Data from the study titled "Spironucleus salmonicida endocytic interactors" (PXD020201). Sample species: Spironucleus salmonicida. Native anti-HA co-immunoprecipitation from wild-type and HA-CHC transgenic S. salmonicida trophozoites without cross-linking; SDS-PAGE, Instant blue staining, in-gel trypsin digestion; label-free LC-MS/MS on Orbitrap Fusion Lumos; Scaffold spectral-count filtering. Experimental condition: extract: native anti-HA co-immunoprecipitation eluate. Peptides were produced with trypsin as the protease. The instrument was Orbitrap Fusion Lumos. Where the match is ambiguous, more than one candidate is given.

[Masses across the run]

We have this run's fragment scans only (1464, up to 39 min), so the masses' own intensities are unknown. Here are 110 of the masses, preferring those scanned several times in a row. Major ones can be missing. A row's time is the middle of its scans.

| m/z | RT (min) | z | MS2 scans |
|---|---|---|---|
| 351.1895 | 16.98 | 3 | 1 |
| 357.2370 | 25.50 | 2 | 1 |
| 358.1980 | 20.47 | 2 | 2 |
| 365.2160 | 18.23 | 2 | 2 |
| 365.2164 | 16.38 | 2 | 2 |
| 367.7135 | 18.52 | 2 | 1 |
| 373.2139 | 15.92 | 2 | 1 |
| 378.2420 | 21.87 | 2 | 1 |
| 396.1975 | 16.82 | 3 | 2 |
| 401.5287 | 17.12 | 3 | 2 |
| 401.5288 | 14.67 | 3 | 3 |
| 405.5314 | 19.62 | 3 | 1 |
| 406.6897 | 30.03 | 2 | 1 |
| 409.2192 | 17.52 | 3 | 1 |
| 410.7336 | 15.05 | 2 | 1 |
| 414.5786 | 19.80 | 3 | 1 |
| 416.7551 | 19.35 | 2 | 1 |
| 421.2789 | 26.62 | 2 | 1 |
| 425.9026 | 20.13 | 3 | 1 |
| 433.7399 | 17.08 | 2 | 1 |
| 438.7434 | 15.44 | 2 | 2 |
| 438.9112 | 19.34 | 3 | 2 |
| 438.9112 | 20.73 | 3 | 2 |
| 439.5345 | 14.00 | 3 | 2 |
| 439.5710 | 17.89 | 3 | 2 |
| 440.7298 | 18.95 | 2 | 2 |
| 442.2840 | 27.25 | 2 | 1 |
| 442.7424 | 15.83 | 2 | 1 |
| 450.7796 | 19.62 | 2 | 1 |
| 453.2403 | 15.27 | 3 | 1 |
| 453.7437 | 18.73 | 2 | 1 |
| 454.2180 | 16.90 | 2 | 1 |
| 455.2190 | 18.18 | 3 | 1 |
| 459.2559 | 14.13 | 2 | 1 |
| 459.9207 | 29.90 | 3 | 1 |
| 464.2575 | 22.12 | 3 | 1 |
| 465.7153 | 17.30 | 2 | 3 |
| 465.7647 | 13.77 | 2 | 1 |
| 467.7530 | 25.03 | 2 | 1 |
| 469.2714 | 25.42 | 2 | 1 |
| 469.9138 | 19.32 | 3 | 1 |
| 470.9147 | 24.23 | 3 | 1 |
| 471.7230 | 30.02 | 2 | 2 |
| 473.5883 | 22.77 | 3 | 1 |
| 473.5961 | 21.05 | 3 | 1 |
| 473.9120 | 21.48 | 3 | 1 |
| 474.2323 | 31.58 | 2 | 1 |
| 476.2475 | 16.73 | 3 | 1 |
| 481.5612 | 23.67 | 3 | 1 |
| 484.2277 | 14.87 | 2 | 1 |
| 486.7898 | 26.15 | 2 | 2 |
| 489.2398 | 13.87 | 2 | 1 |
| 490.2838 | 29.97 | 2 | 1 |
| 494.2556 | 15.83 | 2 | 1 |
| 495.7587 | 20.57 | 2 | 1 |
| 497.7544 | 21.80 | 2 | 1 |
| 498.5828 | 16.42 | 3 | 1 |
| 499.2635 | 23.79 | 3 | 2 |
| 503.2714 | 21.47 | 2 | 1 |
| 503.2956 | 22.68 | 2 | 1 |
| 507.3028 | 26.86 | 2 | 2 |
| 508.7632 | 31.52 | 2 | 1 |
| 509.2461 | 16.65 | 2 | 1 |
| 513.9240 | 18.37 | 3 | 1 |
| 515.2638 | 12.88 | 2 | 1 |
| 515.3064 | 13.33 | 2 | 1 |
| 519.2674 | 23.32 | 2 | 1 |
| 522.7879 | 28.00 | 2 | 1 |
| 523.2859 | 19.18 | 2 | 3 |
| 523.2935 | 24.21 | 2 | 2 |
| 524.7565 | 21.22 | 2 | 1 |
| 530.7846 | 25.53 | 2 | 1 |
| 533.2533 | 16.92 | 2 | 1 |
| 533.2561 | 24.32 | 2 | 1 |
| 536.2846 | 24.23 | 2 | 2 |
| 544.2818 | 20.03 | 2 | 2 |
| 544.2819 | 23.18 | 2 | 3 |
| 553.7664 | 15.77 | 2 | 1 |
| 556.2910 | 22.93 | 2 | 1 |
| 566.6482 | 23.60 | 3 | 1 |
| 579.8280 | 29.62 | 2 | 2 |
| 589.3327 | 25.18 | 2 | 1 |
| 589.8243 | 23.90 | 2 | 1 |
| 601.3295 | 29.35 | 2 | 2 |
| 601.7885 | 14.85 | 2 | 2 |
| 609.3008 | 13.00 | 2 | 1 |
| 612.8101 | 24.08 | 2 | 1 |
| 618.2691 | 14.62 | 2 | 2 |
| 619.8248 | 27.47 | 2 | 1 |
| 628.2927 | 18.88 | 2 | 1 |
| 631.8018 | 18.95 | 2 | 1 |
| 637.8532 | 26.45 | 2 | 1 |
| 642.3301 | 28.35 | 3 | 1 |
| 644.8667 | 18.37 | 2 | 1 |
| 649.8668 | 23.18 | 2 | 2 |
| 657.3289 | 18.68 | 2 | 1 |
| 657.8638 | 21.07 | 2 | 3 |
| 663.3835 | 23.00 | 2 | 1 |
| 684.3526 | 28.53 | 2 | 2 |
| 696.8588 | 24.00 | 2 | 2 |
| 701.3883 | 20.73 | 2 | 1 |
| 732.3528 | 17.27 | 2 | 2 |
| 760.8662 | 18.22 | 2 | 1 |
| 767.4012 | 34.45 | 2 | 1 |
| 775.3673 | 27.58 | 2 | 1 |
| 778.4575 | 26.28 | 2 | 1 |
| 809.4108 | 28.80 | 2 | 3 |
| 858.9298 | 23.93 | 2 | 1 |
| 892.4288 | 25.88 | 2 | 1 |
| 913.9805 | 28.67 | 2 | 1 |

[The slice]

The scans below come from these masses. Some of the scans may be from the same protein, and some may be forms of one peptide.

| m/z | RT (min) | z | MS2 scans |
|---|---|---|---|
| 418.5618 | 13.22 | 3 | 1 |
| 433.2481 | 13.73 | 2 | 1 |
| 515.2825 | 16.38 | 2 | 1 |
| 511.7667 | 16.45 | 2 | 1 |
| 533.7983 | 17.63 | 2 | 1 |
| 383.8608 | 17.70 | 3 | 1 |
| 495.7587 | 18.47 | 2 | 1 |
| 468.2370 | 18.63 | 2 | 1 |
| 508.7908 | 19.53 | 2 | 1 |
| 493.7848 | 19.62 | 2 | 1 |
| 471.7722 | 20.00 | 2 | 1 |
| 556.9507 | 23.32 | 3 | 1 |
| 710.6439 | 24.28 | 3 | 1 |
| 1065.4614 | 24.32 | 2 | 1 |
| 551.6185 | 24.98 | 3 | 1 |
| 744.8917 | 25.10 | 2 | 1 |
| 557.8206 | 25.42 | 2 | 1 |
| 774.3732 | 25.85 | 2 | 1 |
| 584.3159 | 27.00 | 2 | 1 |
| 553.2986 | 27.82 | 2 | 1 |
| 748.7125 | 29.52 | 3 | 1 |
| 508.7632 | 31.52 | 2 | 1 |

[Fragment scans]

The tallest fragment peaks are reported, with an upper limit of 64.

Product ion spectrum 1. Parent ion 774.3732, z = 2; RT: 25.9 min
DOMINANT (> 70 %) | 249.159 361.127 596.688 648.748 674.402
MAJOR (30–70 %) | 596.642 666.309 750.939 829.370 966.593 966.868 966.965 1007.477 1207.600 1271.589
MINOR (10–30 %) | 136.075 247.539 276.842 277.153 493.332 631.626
Possible peptides:
1. IYSLNQYGLDSM(+15.99)K, fair
Protein: Uncharacterized protein (SS50377_16781, V6LGT9), if the peptide is right
Marked peaks: a2 249.16, y7 829.37, y9-CH4SO 1007.48, y6 666.31, y11 1271.59, y11-CH4SO 1207.60, b2 277.15, imm. Y 136.08

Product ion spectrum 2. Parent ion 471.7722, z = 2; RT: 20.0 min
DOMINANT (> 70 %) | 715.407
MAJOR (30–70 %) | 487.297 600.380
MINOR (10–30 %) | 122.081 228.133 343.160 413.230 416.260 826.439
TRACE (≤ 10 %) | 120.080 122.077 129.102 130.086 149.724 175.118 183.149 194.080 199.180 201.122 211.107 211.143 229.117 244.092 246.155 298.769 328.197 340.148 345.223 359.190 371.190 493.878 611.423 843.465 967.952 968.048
Possible peptides:
1. VQDIAAVAR, firm
Protein: proline--tRNA ligase (SS50377_13863, V6LND7)
Marked peaks: y7 715.41, y5 487.30, y6 600.38, y4 416.26, b2 228.13, y8-NH3 826.44, b3 343.16, y8-H2O++ 413.23, b2-NH3 211.11, internal-QD 244.09, y2 246.16, y1 175.12, y3 345.22, y8 843.47, y3-NH3 328.20, internal-DI-CO 201.12, internal-DI 229.12, internal-DIAA 371.19

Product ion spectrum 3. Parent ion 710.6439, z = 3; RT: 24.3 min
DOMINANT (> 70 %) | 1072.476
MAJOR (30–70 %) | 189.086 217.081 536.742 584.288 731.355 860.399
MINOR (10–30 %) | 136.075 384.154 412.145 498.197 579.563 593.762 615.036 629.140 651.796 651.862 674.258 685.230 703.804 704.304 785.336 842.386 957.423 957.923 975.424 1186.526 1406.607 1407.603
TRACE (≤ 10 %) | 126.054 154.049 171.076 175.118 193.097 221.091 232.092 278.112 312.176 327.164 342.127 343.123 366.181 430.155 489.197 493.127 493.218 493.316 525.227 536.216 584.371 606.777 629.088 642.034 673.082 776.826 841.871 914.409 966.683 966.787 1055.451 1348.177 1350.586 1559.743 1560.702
Possible peptides:
1. SESGSLYGYNPDEFGSQHR, firm
Protein: All-trans-retinol 13,14-reductase (SS50377_21296, A0A9P8LWT6)
Marked peaks: y9 1072.48, a2 189.09, y6 731.36, y5 584.29, b2 217.08, y9++ 536.74, y7 860.40, y10 1186.53, y13++ 785.34, imm. Y 136.08, y7-H2O 842.39, y12++ iso1 704.30, y10++ 593.76, y17++ iso1 957.92, y12 iso1 1407.60, y12++ 703.80, y12 1406.61, internal-YGYN 498.20, internal-YGY 384.15, y17++ 957.42, y8 975.42, internal-SGS 232.09, b5-H2O 430.16, y1 175.12, y9-NH3 1055.45, internal-YN 278.11, y13-NH3++ 776.83, internal-YG-CO 193.10, internal-PDE 342.13, internal-YG 221.09, y6++ 366.18, y2 312.18, b4-H2O 343.12, y14++ 841.87, internal-PDEF 489.20

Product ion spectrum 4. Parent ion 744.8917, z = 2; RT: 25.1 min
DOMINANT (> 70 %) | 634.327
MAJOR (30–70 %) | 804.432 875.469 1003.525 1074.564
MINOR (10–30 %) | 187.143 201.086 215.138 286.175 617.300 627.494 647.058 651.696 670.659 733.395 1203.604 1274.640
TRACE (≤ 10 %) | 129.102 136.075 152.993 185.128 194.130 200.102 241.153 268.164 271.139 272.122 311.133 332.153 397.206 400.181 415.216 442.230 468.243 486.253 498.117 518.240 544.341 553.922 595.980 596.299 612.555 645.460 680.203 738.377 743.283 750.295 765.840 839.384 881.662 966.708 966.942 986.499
Possible peptides:
1. TLAEAQAAVPSGFAR, firm
Protein: proline--tRNA ligase (SS50377_13863, V6LND7)
Marked peaks: y6 634.33, y9 875.47, y8 804.43, y10 1003.53, y11 1074.56, y7 733.40, a2 187.14, b3 286.18, b2 215.14, internal-AE 201.09, y13 1274.64, y12 1203.60, y6-NH3 617.30, b4 415.22, b5 486.25, internal-AEA 272.12, b5-H2O 468.24, y10-NH3 986.50, b6-H2O 596.30, b4-H2O 397.21, b3-H2O 268.16, b8-H2O 738.38, internal-AEAQ 400.18, internal-AQ 200.10, internal-AQA 271.14, internal-LA 185.13

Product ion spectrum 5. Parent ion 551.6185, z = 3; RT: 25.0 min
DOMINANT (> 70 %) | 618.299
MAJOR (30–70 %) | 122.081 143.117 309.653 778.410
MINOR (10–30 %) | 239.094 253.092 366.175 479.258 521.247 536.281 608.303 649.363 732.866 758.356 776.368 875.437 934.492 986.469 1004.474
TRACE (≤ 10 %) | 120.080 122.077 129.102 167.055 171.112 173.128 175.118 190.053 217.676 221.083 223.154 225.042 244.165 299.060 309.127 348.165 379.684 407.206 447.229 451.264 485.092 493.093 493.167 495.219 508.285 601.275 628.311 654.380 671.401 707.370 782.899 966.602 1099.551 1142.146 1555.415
Possible peptides:
1. AVIDHIEVGTPNTMR, firm
Protein: All-trans-retinol 13,14-reductase (SS50377_21296, A0A9P8LWT6)
Marked peaks: y5 618.30, a2 143.12, y5++ 309.65, b7 778.41, internal-IDH 366.18, y4 521.25, y7 776.37, y9-H2O 986.47, b6 649.36, y8 875.44, y9 1004.47, y13-H2O++ 732.87, b5 536.28, b9 934.49, y7-H2O 758.36, internal-DH 253.09, internal-IDHI 479.26, y3 407.21, y1 175.12, y5-NH3 601.28, b2 171.11, y10-H2O 1099.55, internal-DHIE 495.22, a5 508.29, y7-H2O++ 379.68

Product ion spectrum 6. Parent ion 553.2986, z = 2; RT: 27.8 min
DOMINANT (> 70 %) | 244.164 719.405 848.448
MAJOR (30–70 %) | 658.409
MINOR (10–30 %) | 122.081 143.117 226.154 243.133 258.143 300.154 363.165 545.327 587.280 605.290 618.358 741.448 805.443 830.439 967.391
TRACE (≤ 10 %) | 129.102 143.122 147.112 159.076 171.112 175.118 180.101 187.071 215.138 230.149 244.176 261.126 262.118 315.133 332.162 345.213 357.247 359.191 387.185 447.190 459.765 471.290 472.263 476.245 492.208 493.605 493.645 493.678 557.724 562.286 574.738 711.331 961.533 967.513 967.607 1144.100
Possible peptides:
1. SGLETFNLPK, firm
Protein: proline--tRNA ligase (SS50377_13863, V6LND7)
Marked peaks: y6 719.41, y7 848.45, y2 244.16, y7-H2O 830.44, y5 618.36, internal-TFN 363.17, internal-GL-CO 143.12, b3 258.14, internal-GLE 300.15, internal-LE 243.13, y2-H2O 226.15, internal-GL 171.11, y3 357.25, y8 961.53, internal-ETFN 492.21, y4 471.29, y8-H2O++ 472.26, y1 147.11, internal-FN 262.12, b4 387.19, y1-H2O 129.10, internal-TFNL 476.25, internal-LE-CO 215.14, a4 359.19, a3 230.15

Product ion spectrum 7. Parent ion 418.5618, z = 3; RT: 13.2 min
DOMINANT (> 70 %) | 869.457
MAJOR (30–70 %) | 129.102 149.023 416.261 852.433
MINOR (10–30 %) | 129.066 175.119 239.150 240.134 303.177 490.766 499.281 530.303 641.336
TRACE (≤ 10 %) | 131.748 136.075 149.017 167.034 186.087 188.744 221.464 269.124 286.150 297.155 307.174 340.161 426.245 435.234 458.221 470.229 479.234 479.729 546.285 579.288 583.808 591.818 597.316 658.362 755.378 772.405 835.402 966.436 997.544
Possible peptides:
1. AGQKPNQNLQR, firm
Protein: RNA recognition motif-containing protein (SS50377_17949, V6LDP0)
Marked peaks: y7 869.46, y3 416.26, y7-NH3 852.43, y4 530.30, y2 303.18, y1 175.12, y8++ 499.28, b2 129.07, y8-NH3++ 490.77, y5-NH3 641.34, y2-NH3 286.15, y10++ 591.82, y6 772.41, y5 658.36, y6-NH3 755.38, internal-GQ 186.09, y7++ 435.23, y8 997.54, b6-NH3 579.29, internal-PNQ 340.16

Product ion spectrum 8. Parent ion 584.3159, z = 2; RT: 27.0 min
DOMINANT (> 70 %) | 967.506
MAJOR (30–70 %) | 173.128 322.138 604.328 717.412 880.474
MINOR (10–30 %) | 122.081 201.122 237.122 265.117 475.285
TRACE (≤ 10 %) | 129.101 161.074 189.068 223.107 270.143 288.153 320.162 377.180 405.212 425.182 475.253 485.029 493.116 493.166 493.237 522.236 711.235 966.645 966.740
Possible peptides:
1. SLSYLESQLK, firm
Protein: Clusterin associated protein 1 (SS50377_19185, V6LB49)
Marked peaks: y8 967.51, a2 173.13, y6 717.41, y5 604.33, y7 880.47, b2 201.12, y4 475.29, b3-H2O 270.14, y8-H2O++ 475.25, b3 288.15, y1-H2O 129.10

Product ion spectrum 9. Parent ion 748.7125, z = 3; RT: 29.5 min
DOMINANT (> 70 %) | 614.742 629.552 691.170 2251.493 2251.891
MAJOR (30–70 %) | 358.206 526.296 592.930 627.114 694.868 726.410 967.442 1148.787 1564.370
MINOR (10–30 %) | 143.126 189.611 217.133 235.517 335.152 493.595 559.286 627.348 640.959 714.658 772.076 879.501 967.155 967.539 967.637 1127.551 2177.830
Possible peptides:
1. EKEDIIGGAVDPFM(+15.99)VTPAPNK, good
Protein: Clusterin associated protein 1 (SS50377_19185, V6LB49)
Marked peaks: y5 526.30, y7 726.41, y3 358.21, b11 1127.55, y10++ 559.29, y6 627.35

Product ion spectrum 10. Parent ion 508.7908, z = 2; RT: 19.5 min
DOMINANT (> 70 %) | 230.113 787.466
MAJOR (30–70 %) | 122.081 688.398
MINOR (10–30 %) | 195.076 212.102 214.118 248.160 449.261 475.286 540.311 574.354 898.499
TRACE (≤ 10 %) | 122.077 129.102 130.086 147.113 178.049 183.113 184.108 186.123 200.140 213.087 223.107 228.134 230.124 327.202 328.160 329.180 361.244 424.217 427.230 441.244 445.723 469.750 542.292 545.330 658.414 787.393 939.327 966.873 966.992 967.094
Possible peptides:
1. TQVNVNLTK, firm
Protein: a variant or close relative of All-trans-retinol 13,14-reductase (SS50377_21296, A0A9P8LWT6)
Marked peaks: y7 787.47, b2 230.11, y6 688.40, y4 475.29, y5 574.35, internal-VN 214.12, y8-NH3 898.50, y8-H2O++ 449.26, y2 248.16, b2-H2O 212.10, y1 147.11, y3 361.24, internal-NVN 328.16, internal-QVNV 441.24, internal-QV 228.13, b3 329.18, internal-VN-CO 186.12, internal-VNL 327.20, b5 542.29, internal-VNVN 427.23, internal-QV-CO 200.14, b2-NH3 213.09, y1-H2O 129.10, y1-NH3 130.09

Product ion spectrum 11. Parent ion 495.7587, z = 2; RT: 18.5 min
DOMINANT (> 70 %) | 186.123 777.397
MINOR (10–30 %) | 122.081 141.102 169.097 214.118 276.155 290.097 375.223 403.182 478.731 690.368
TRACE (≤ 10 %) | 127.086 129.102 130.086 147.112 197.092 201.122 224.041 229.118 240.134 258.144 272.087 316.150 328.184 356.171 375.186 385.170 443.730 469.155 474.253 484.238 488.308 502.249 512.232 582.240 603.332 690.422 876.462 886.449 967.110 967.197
Possible peptides:
1. NVSSDLVEK, firm
Protein: Clusterin associated protein 1 (SS50377_19185, V6LB49)
Marked peaks: y7 777.40, a2 186.12, internal-SSDL 403.18, internal-SSD 290.10, y6 690.37, y2 276.16, b2 214.12, y3 375.22, y4 488.31, y2-H2O 258.14, y1-H2O 129.10, y5 603.33, y1 147.11, internal-SSD-H2O 272.09, internal-DL 229.12, internal-SDL 316.15, y8 876.46, internal-DLV 328.18, y1-NH3 130.09, b2-NH3 197.09, internal-DL-CO 201.12

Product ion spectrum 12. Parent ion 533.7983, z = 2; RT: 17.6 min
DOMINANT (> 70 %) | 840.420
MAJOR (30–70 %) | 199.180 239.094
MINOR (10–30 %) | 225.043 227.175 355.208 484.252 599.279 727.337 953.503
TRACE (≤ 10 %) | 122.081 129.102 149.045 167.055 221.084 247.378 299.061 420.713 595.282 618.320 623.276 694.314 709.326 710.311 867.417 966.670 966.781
Possible peptides:
1. IILQDEHAK, firm
Protein: All-trans-retinol 13,14-reductase (SS50377_21296, A0A9P8LWT6)
Marked peaks: y7 840.42, a2 199.18, b2 227.18, y6 727.34, y5 599.28, y3 355.21, y8 953.50, y4 484.25, y6-H2O 709.33, y6-NH3 710.31, y7++ 420.71, y1-H2O 129.10

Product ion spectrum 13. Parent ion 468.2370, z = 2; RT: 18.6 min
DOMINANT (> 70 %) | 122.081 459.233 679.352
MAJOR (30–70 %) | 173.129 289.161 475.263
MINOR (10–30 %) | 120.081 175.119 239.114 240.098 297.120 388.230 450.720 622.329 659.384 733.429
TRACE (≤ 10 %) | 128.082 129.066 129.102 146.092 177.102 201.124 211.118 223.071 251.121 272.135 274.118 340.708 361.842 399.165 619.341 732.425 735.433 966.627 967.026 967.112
Possible peptides:
1. QQGFSVGGR, firm
Protein: Uncharacterized protein (SS50377_12473, V6LTA4)
Marked peaks: y7 679.35, precursor-H2O++ 459.23, y5 475.26, y3 289.16, b3-NH3 297.12, y4 388.23, imm. F 120.08, b2-NH3 240.10, b2-H2O 239.11, y6 622.33, y1 175.12, y3-NH3 272.14

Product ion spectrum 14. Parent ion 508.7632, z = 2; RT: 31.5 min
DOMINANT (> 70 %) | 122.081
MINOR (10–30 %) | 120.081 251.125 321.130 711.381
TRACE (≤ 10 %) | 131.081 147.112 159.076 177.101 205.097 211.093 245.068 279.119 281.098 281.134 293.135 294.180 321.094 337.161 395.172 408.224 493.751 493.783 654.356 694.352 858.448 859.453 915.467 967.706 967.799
Possible peptides:
1. TGFGFVNFK, firm
Protein: RNA recognition motif-containing protein (SS50377_17949, V6LDP0)
Marked peaks: imm. F 120.08, y6 711.38, y3 408.22, y8 915.47, b2 159.08, y7 iso1 859.45, y7 858.45, y5 654.36, y2 294.18, a2 131.08, y6-NH3 694.35, y1 147.11

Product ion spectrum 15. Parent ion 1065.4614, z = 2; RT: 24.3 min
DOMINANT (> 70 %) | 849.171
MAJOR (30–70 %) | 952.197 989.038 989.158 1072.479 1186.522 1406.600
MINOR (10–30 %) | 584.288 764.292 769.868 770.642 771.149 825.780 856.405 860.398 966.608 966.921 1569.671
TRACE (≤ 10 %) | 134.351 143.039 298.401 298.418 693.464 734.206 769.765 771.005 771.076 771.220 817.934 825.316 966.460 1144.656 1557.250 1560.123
The same neutral mass as scan 3, in a different charge state and at about the same time. The peaks in common include scan 3's y5, y7, y9, y10 and y12.
Possible peptides:
1. SESGSLYGYNPDEFGSQHR, good
Protein: All-trans-retinol 13,14-reductase (SS50377_21296, A0A9P8LWT6)
Marked peaks: y9 1072.48, y12 1406.60, y10 1186.52, y13 1569.67, y5 584.29, y7 860.40

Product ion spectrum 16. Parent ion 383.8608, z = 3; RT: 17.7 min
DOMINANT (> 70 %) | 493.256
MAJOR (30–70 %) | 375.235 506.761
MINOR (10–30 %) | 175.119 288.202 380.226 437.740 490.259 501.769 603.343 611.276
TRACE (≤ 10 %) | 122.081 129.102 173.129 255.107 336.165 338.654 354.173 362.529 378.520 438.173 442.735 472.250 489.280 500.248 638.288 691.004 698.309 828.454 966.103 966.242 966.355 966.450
Possible peptides:
1. M(+15.99)QDRLDSIR, firm
Protein: Clusterin associated protein 1 (SS50377_19185, V6LB49)
Marked peaks: y8-NH3++ 493.26, y3 375.24, y7++ 437.74, y6++ 380.23, y4 490.26, y2 288.20, y1 175.12, y8++ 501.77, y5 603.34, precursor-CH4SO+++ 362.53, y4-H2O 472.25, internal-DRLD 500.25

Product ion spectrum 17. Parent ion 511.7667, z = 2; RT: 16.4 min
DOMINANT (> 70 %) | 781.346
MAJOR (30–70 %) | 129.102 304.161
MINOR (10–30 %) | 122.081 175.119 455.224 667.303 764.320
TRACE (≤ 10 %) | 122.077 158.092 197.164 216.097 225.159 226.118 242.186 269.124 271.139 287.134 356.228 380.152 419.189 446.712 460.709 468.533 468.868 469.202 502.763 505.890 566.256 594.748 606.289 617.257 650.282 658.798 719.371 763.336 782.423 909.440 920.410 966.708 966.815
Possible peptides:
1. LKNTFDER, firm
Protein: All-trans-retinol 13,14-reductase (SS50377_21296, A0A9P8LWT6)
Marked peaks: y6 781.35, y2 304.16, y5 667.30, y7++ 455.22, y6-NH3 764.32, y1 175.12, b2 242.19, y4 566.26, y7 909.44, y3 419.19, b3 356.23, y7-NH3++ 446.71, b6 719.37, internal-NT 216.10, b2-NH3 225.16, y6-H2O 763.34, y5-NH3 650.28, precursor-H2O++ 502.76, y2-NH3 287.13, y1-NH3 158.09

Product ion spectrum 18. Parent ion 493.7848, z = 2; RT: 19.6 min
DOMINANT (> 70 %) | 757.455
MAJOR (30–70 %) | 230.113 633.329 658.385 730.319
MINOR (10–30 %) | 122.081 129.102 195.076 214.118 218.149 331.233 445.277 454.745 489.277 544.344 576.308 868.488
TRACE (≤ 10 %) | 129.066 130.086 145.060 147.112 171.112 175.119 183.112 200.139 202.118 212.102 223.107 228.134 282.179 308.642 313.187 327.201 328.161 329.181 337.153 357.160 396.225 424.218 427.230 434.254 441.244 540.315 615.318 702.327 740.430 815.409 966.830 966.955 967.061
Possible peptides:
1. TQVNVNLAK, firm
Protein: All-trans-retinol 13,14-reductase (SS50377_21296, A0A9P8LWT6)
Marked peaks: y7 757.46, b2 230.11, y6 658.39, y4 445.28, internal-VN 214.12, y5 544.34, y2 218.15, y8-NH3 868.49, y3 331.23, y1-H2O 129.10, y1 147.11, internal-QVNV 441.24, b2-H2O 212.10, internal-QV 228.13, internal-VNL 327.20, y1-NH3 130.09, y2-H2O 200.14, internal-NVN 328.16, internal-VNVN 427.23, a2 202.12, y7-NH3 740.43, b3 329.18, internal-VNV 313.19

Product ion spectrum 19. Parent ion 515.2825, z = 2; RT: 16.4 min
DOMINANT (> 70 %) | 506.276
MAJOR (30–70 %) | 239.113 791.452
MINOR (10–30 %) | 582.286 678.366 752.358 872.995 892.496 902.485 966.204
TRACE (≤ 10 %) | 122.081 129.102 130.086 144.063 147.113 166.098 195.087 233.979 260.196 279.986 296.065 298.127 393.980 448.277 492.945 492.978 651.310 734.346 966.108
Possible peptides:
1. HTITESTLK, firm
Protein: Ubiquitin carboxyl-terminal hydrolase family protein (SS50377_19108, V6LCI9)
Marked peaks: precursor-H2O++ 506.28, y7 791.45, b2 239.11, y8 892.50, y6 678.37, b7-H2O 752.36, b5 582.29, y1-H2O 129.10, y4 448.28, y2 260.20, b6-H2O 651.31, y1 147.11, y1-NH3 130.09

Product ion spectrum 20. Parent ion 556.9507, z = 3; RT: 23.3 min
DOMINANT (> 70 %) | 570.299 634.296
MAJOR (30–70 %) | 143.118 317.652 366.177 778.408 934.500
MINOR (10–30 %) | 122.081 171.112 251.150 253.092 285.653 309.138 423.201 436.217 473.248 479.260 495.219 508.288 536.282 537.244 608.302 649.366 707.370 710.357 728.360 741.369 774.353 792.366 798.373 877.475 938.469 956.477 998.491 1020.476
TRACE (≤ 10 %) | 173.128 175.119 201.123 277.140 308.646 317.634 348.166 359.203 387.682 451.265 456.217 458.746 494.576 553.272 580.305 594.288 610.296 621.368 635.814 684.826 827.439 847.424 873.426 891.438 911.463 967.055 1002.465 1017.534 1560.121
Against scan 5, this peptide measures about 16.00 Da heavier. Shared peaks include that scan's b2, b5, b6, b7, b9 and y1. Shifted by that mass, divided by the ion's charge: that scan's y3 to 423.20, y4 to 537.24, y5 to 634.30, y5++ to 317.65, y7 to 792.37.
Possible peptides:
1. AVIDHIEVGTPNTM(+15.99)R, firm
Protein: All-trans-retinol 13,14-reductase (SS50377_21296, A0A9P8LWT6)
Marked peaks: y5 634.30, y5-CH4SO 570.30, y5++ 317.65, a2 143.12, b7 778.41, internal-IDH 366.18, b9 934.50, b5 536.28, y4 537.24, b6 649.37, y4-CH4SO 473.25, internal-IDHI 479.26, b2 171.11, y7 792.37, b8 877.48, y5-CH4SO++ 285.65, y9 1020.48, y9-CH4SO 956.48, y7-H2O 774.35, y3 423.20, y5-NH3++ 309.14, internal-DHIE 495.22, internal-DH 253.09, internal-HI 251.15, a5 508.29, a6 621.37, y3-CH4SO 359.20, y9-H2O 1002.47, y5-H2O++ 308.65, y8 891.44, y11++ 635.81, y8-H2O 873.43, y8-CH4SO 827.44, y7-H2O++ 387.68, b9-H2O++ 458.75, y1 175.12, b10-H2O 1017.53

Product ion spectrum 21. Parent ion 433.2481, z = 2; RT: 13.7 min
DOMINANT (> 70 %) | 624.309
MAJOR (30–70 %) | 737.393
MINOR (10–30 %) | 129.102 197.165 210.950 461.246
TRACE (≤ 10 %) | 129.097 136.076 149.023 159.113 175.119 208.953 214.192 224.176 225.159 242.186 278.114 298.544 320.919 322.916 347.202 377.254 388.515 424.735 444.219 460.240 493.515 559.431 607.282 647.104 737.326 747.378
Possible peptides:
1. KIYNTAR, good
Protein: All-trans-retinol 13,14-reductase (SS50377_21296, A0A9P8LWT6)
Marked peaks: y5 624.31, y6 737.39, y4 461.25, precursor-NH3++ 424.74, y1 175.12, y5-NH3 607.28, b2-NH3 225.16, internal-YN 278.11, y4-NH3 444.22, b2-H2O 224.18, b2 242.19, y3 347.20, a3 377.25, a2 214.19, imm. Y 136.08

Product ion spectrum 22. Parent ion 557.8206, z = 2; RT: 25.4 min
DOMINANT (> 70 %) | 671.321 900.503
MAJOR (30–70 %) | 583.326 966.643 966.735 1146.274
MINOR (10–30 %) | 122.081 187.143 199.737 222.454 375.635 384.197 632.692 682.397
Possible peptides:
1. TIAFVSHALR, fair
Protein: ATP-dependent RNA helicase (SS50377_13488, V6LZX0), if the peptide is right
Marked peaks: y8 900.50, y5 583.33, y6 682.40, a2 187.14

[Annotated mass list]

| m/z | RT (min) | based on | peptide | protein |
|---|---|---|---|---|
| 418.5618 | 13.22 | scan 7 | AGQKPNQNLQR | RNA recognition motif-containing protein (V6LDP0) |
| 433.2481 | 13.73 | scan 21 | KIYNTAR | All-trans-retinol 13,14-reductase (A0A9P8LWT6) |
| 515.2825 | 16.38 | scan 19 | HTITESTLK | Ubiquitin carboxyl-terminal hydrolase family protein (V6LCI9) |
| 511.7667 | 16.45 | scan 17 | LKNTFDER | All-trans-retinol 13,14-reductase (A0A9P8LWT6) |
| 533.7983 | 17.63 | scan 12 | IILQDEHAK | All-trans-retinol 13,14-reductase (A0A9P8LWT6) |
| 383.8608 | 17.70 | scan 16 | M(+15.99)QDRLDSIR | Clusterin associated protein 1 (V6LB49) |
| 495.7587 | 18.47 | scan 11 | NVSSDLVEK | Clusterin associated protein 1 (V6LB49) |
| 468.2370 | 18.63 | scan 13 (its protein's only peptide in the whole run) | QQGFSVGGR | Uncharacterized protein (V6LTA4) (rests on one peptide) |
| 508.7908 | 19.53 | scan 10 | TQVNVNLTK | a variant or close relative of All-trans-retinol 13,14-reductase (A0A9P8LWT6) |
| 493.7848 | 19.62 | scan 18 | TQVNVNLAK | All-trans-retinol 13,14-reductase (A0A9P8LWT6) |
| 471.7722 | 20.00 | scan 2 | VQDIAAVAR | proline--tRNA ligase (V6LND7) |
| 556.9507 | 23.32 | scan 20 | AVIDHIEVGTPNTM(+15.99)R | All-trans-retinol 13,14-reductase (A0A9P8LWT6) |
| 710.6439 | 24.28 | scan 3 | SESGSLYGYNPDEFGSQHR | All-trans-retinol 13,14-reductase (A0A9P8LWT6) |
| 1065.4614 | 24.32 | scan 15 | SESGSLYGYNPDEFGSQHR | All-trans-retinol 13,14-reductase (A0A9P8LWT6) |
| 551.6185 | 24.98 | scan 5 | AVIDHIEVGTPNTMR | All-trans-retinol 13,14-reductase (A0A9P8LWT6) |
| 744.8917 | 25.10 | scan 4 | TLAEAQAAVPSGFAR | proline--tRNA ligase (V6LND7) |
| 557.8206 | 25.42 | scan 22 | TIAFVSHALR (uncertain) | ATP-dependent RNA helicase (V6LZX0), if the peptide is right |
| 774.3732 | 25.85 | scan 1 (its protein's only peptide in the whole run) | IYSLNQYGLDSM(+15.99)K (uncertain) | Uncharacterized protein (V6LGT9), if the peptide is right (rests on one peptide) |
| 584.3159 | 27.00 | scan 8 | SLSYLESQLK | Clusterin associated protein 1 (V6LB49) |
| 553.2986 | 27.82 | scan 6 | SGLETFNLPK | proline--tRNA ligase (V6LND7) |
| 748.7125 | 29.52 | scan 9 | EKEDIIGGAVDPFM(+15.99)VTPAPNK | Clusterin associated protein 1 (V6LB49) |
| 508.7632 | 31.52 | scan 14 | TGFGFVNFK | RNA recognition motif-containing protein (V6LDP0) |

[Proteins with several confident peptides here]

- Scans 2, 4 and 6: 3 peptides of proline--tRNA ligase (SS50377_13863, V6LND7). These scans cover residues 15-24, 388-396 and 423-437 of its 491 residues.
- Scans 3, 5, 10, 12, 15, 17, 18, 20 and 21: 7 peptides of All-trans-retinol 13,14-reductase (SS50377_21296, A0A9P8LWT6) or of its close relatives.
- Scans 7 and 14: 2 peptides of RNA recognition motif-containing protein (SS50377_17949, V6LDP0). These scans cover residues 163-171 and 301-311 of its 466 residues.
- Scans 8, 9, 11 and 16: 4 peptides of Clusterin associated protein 1 (SS50377_19185, V6LB49). These scans cover residues 133-141, 219-227, 257-266 and 294-314 of its 428 residues.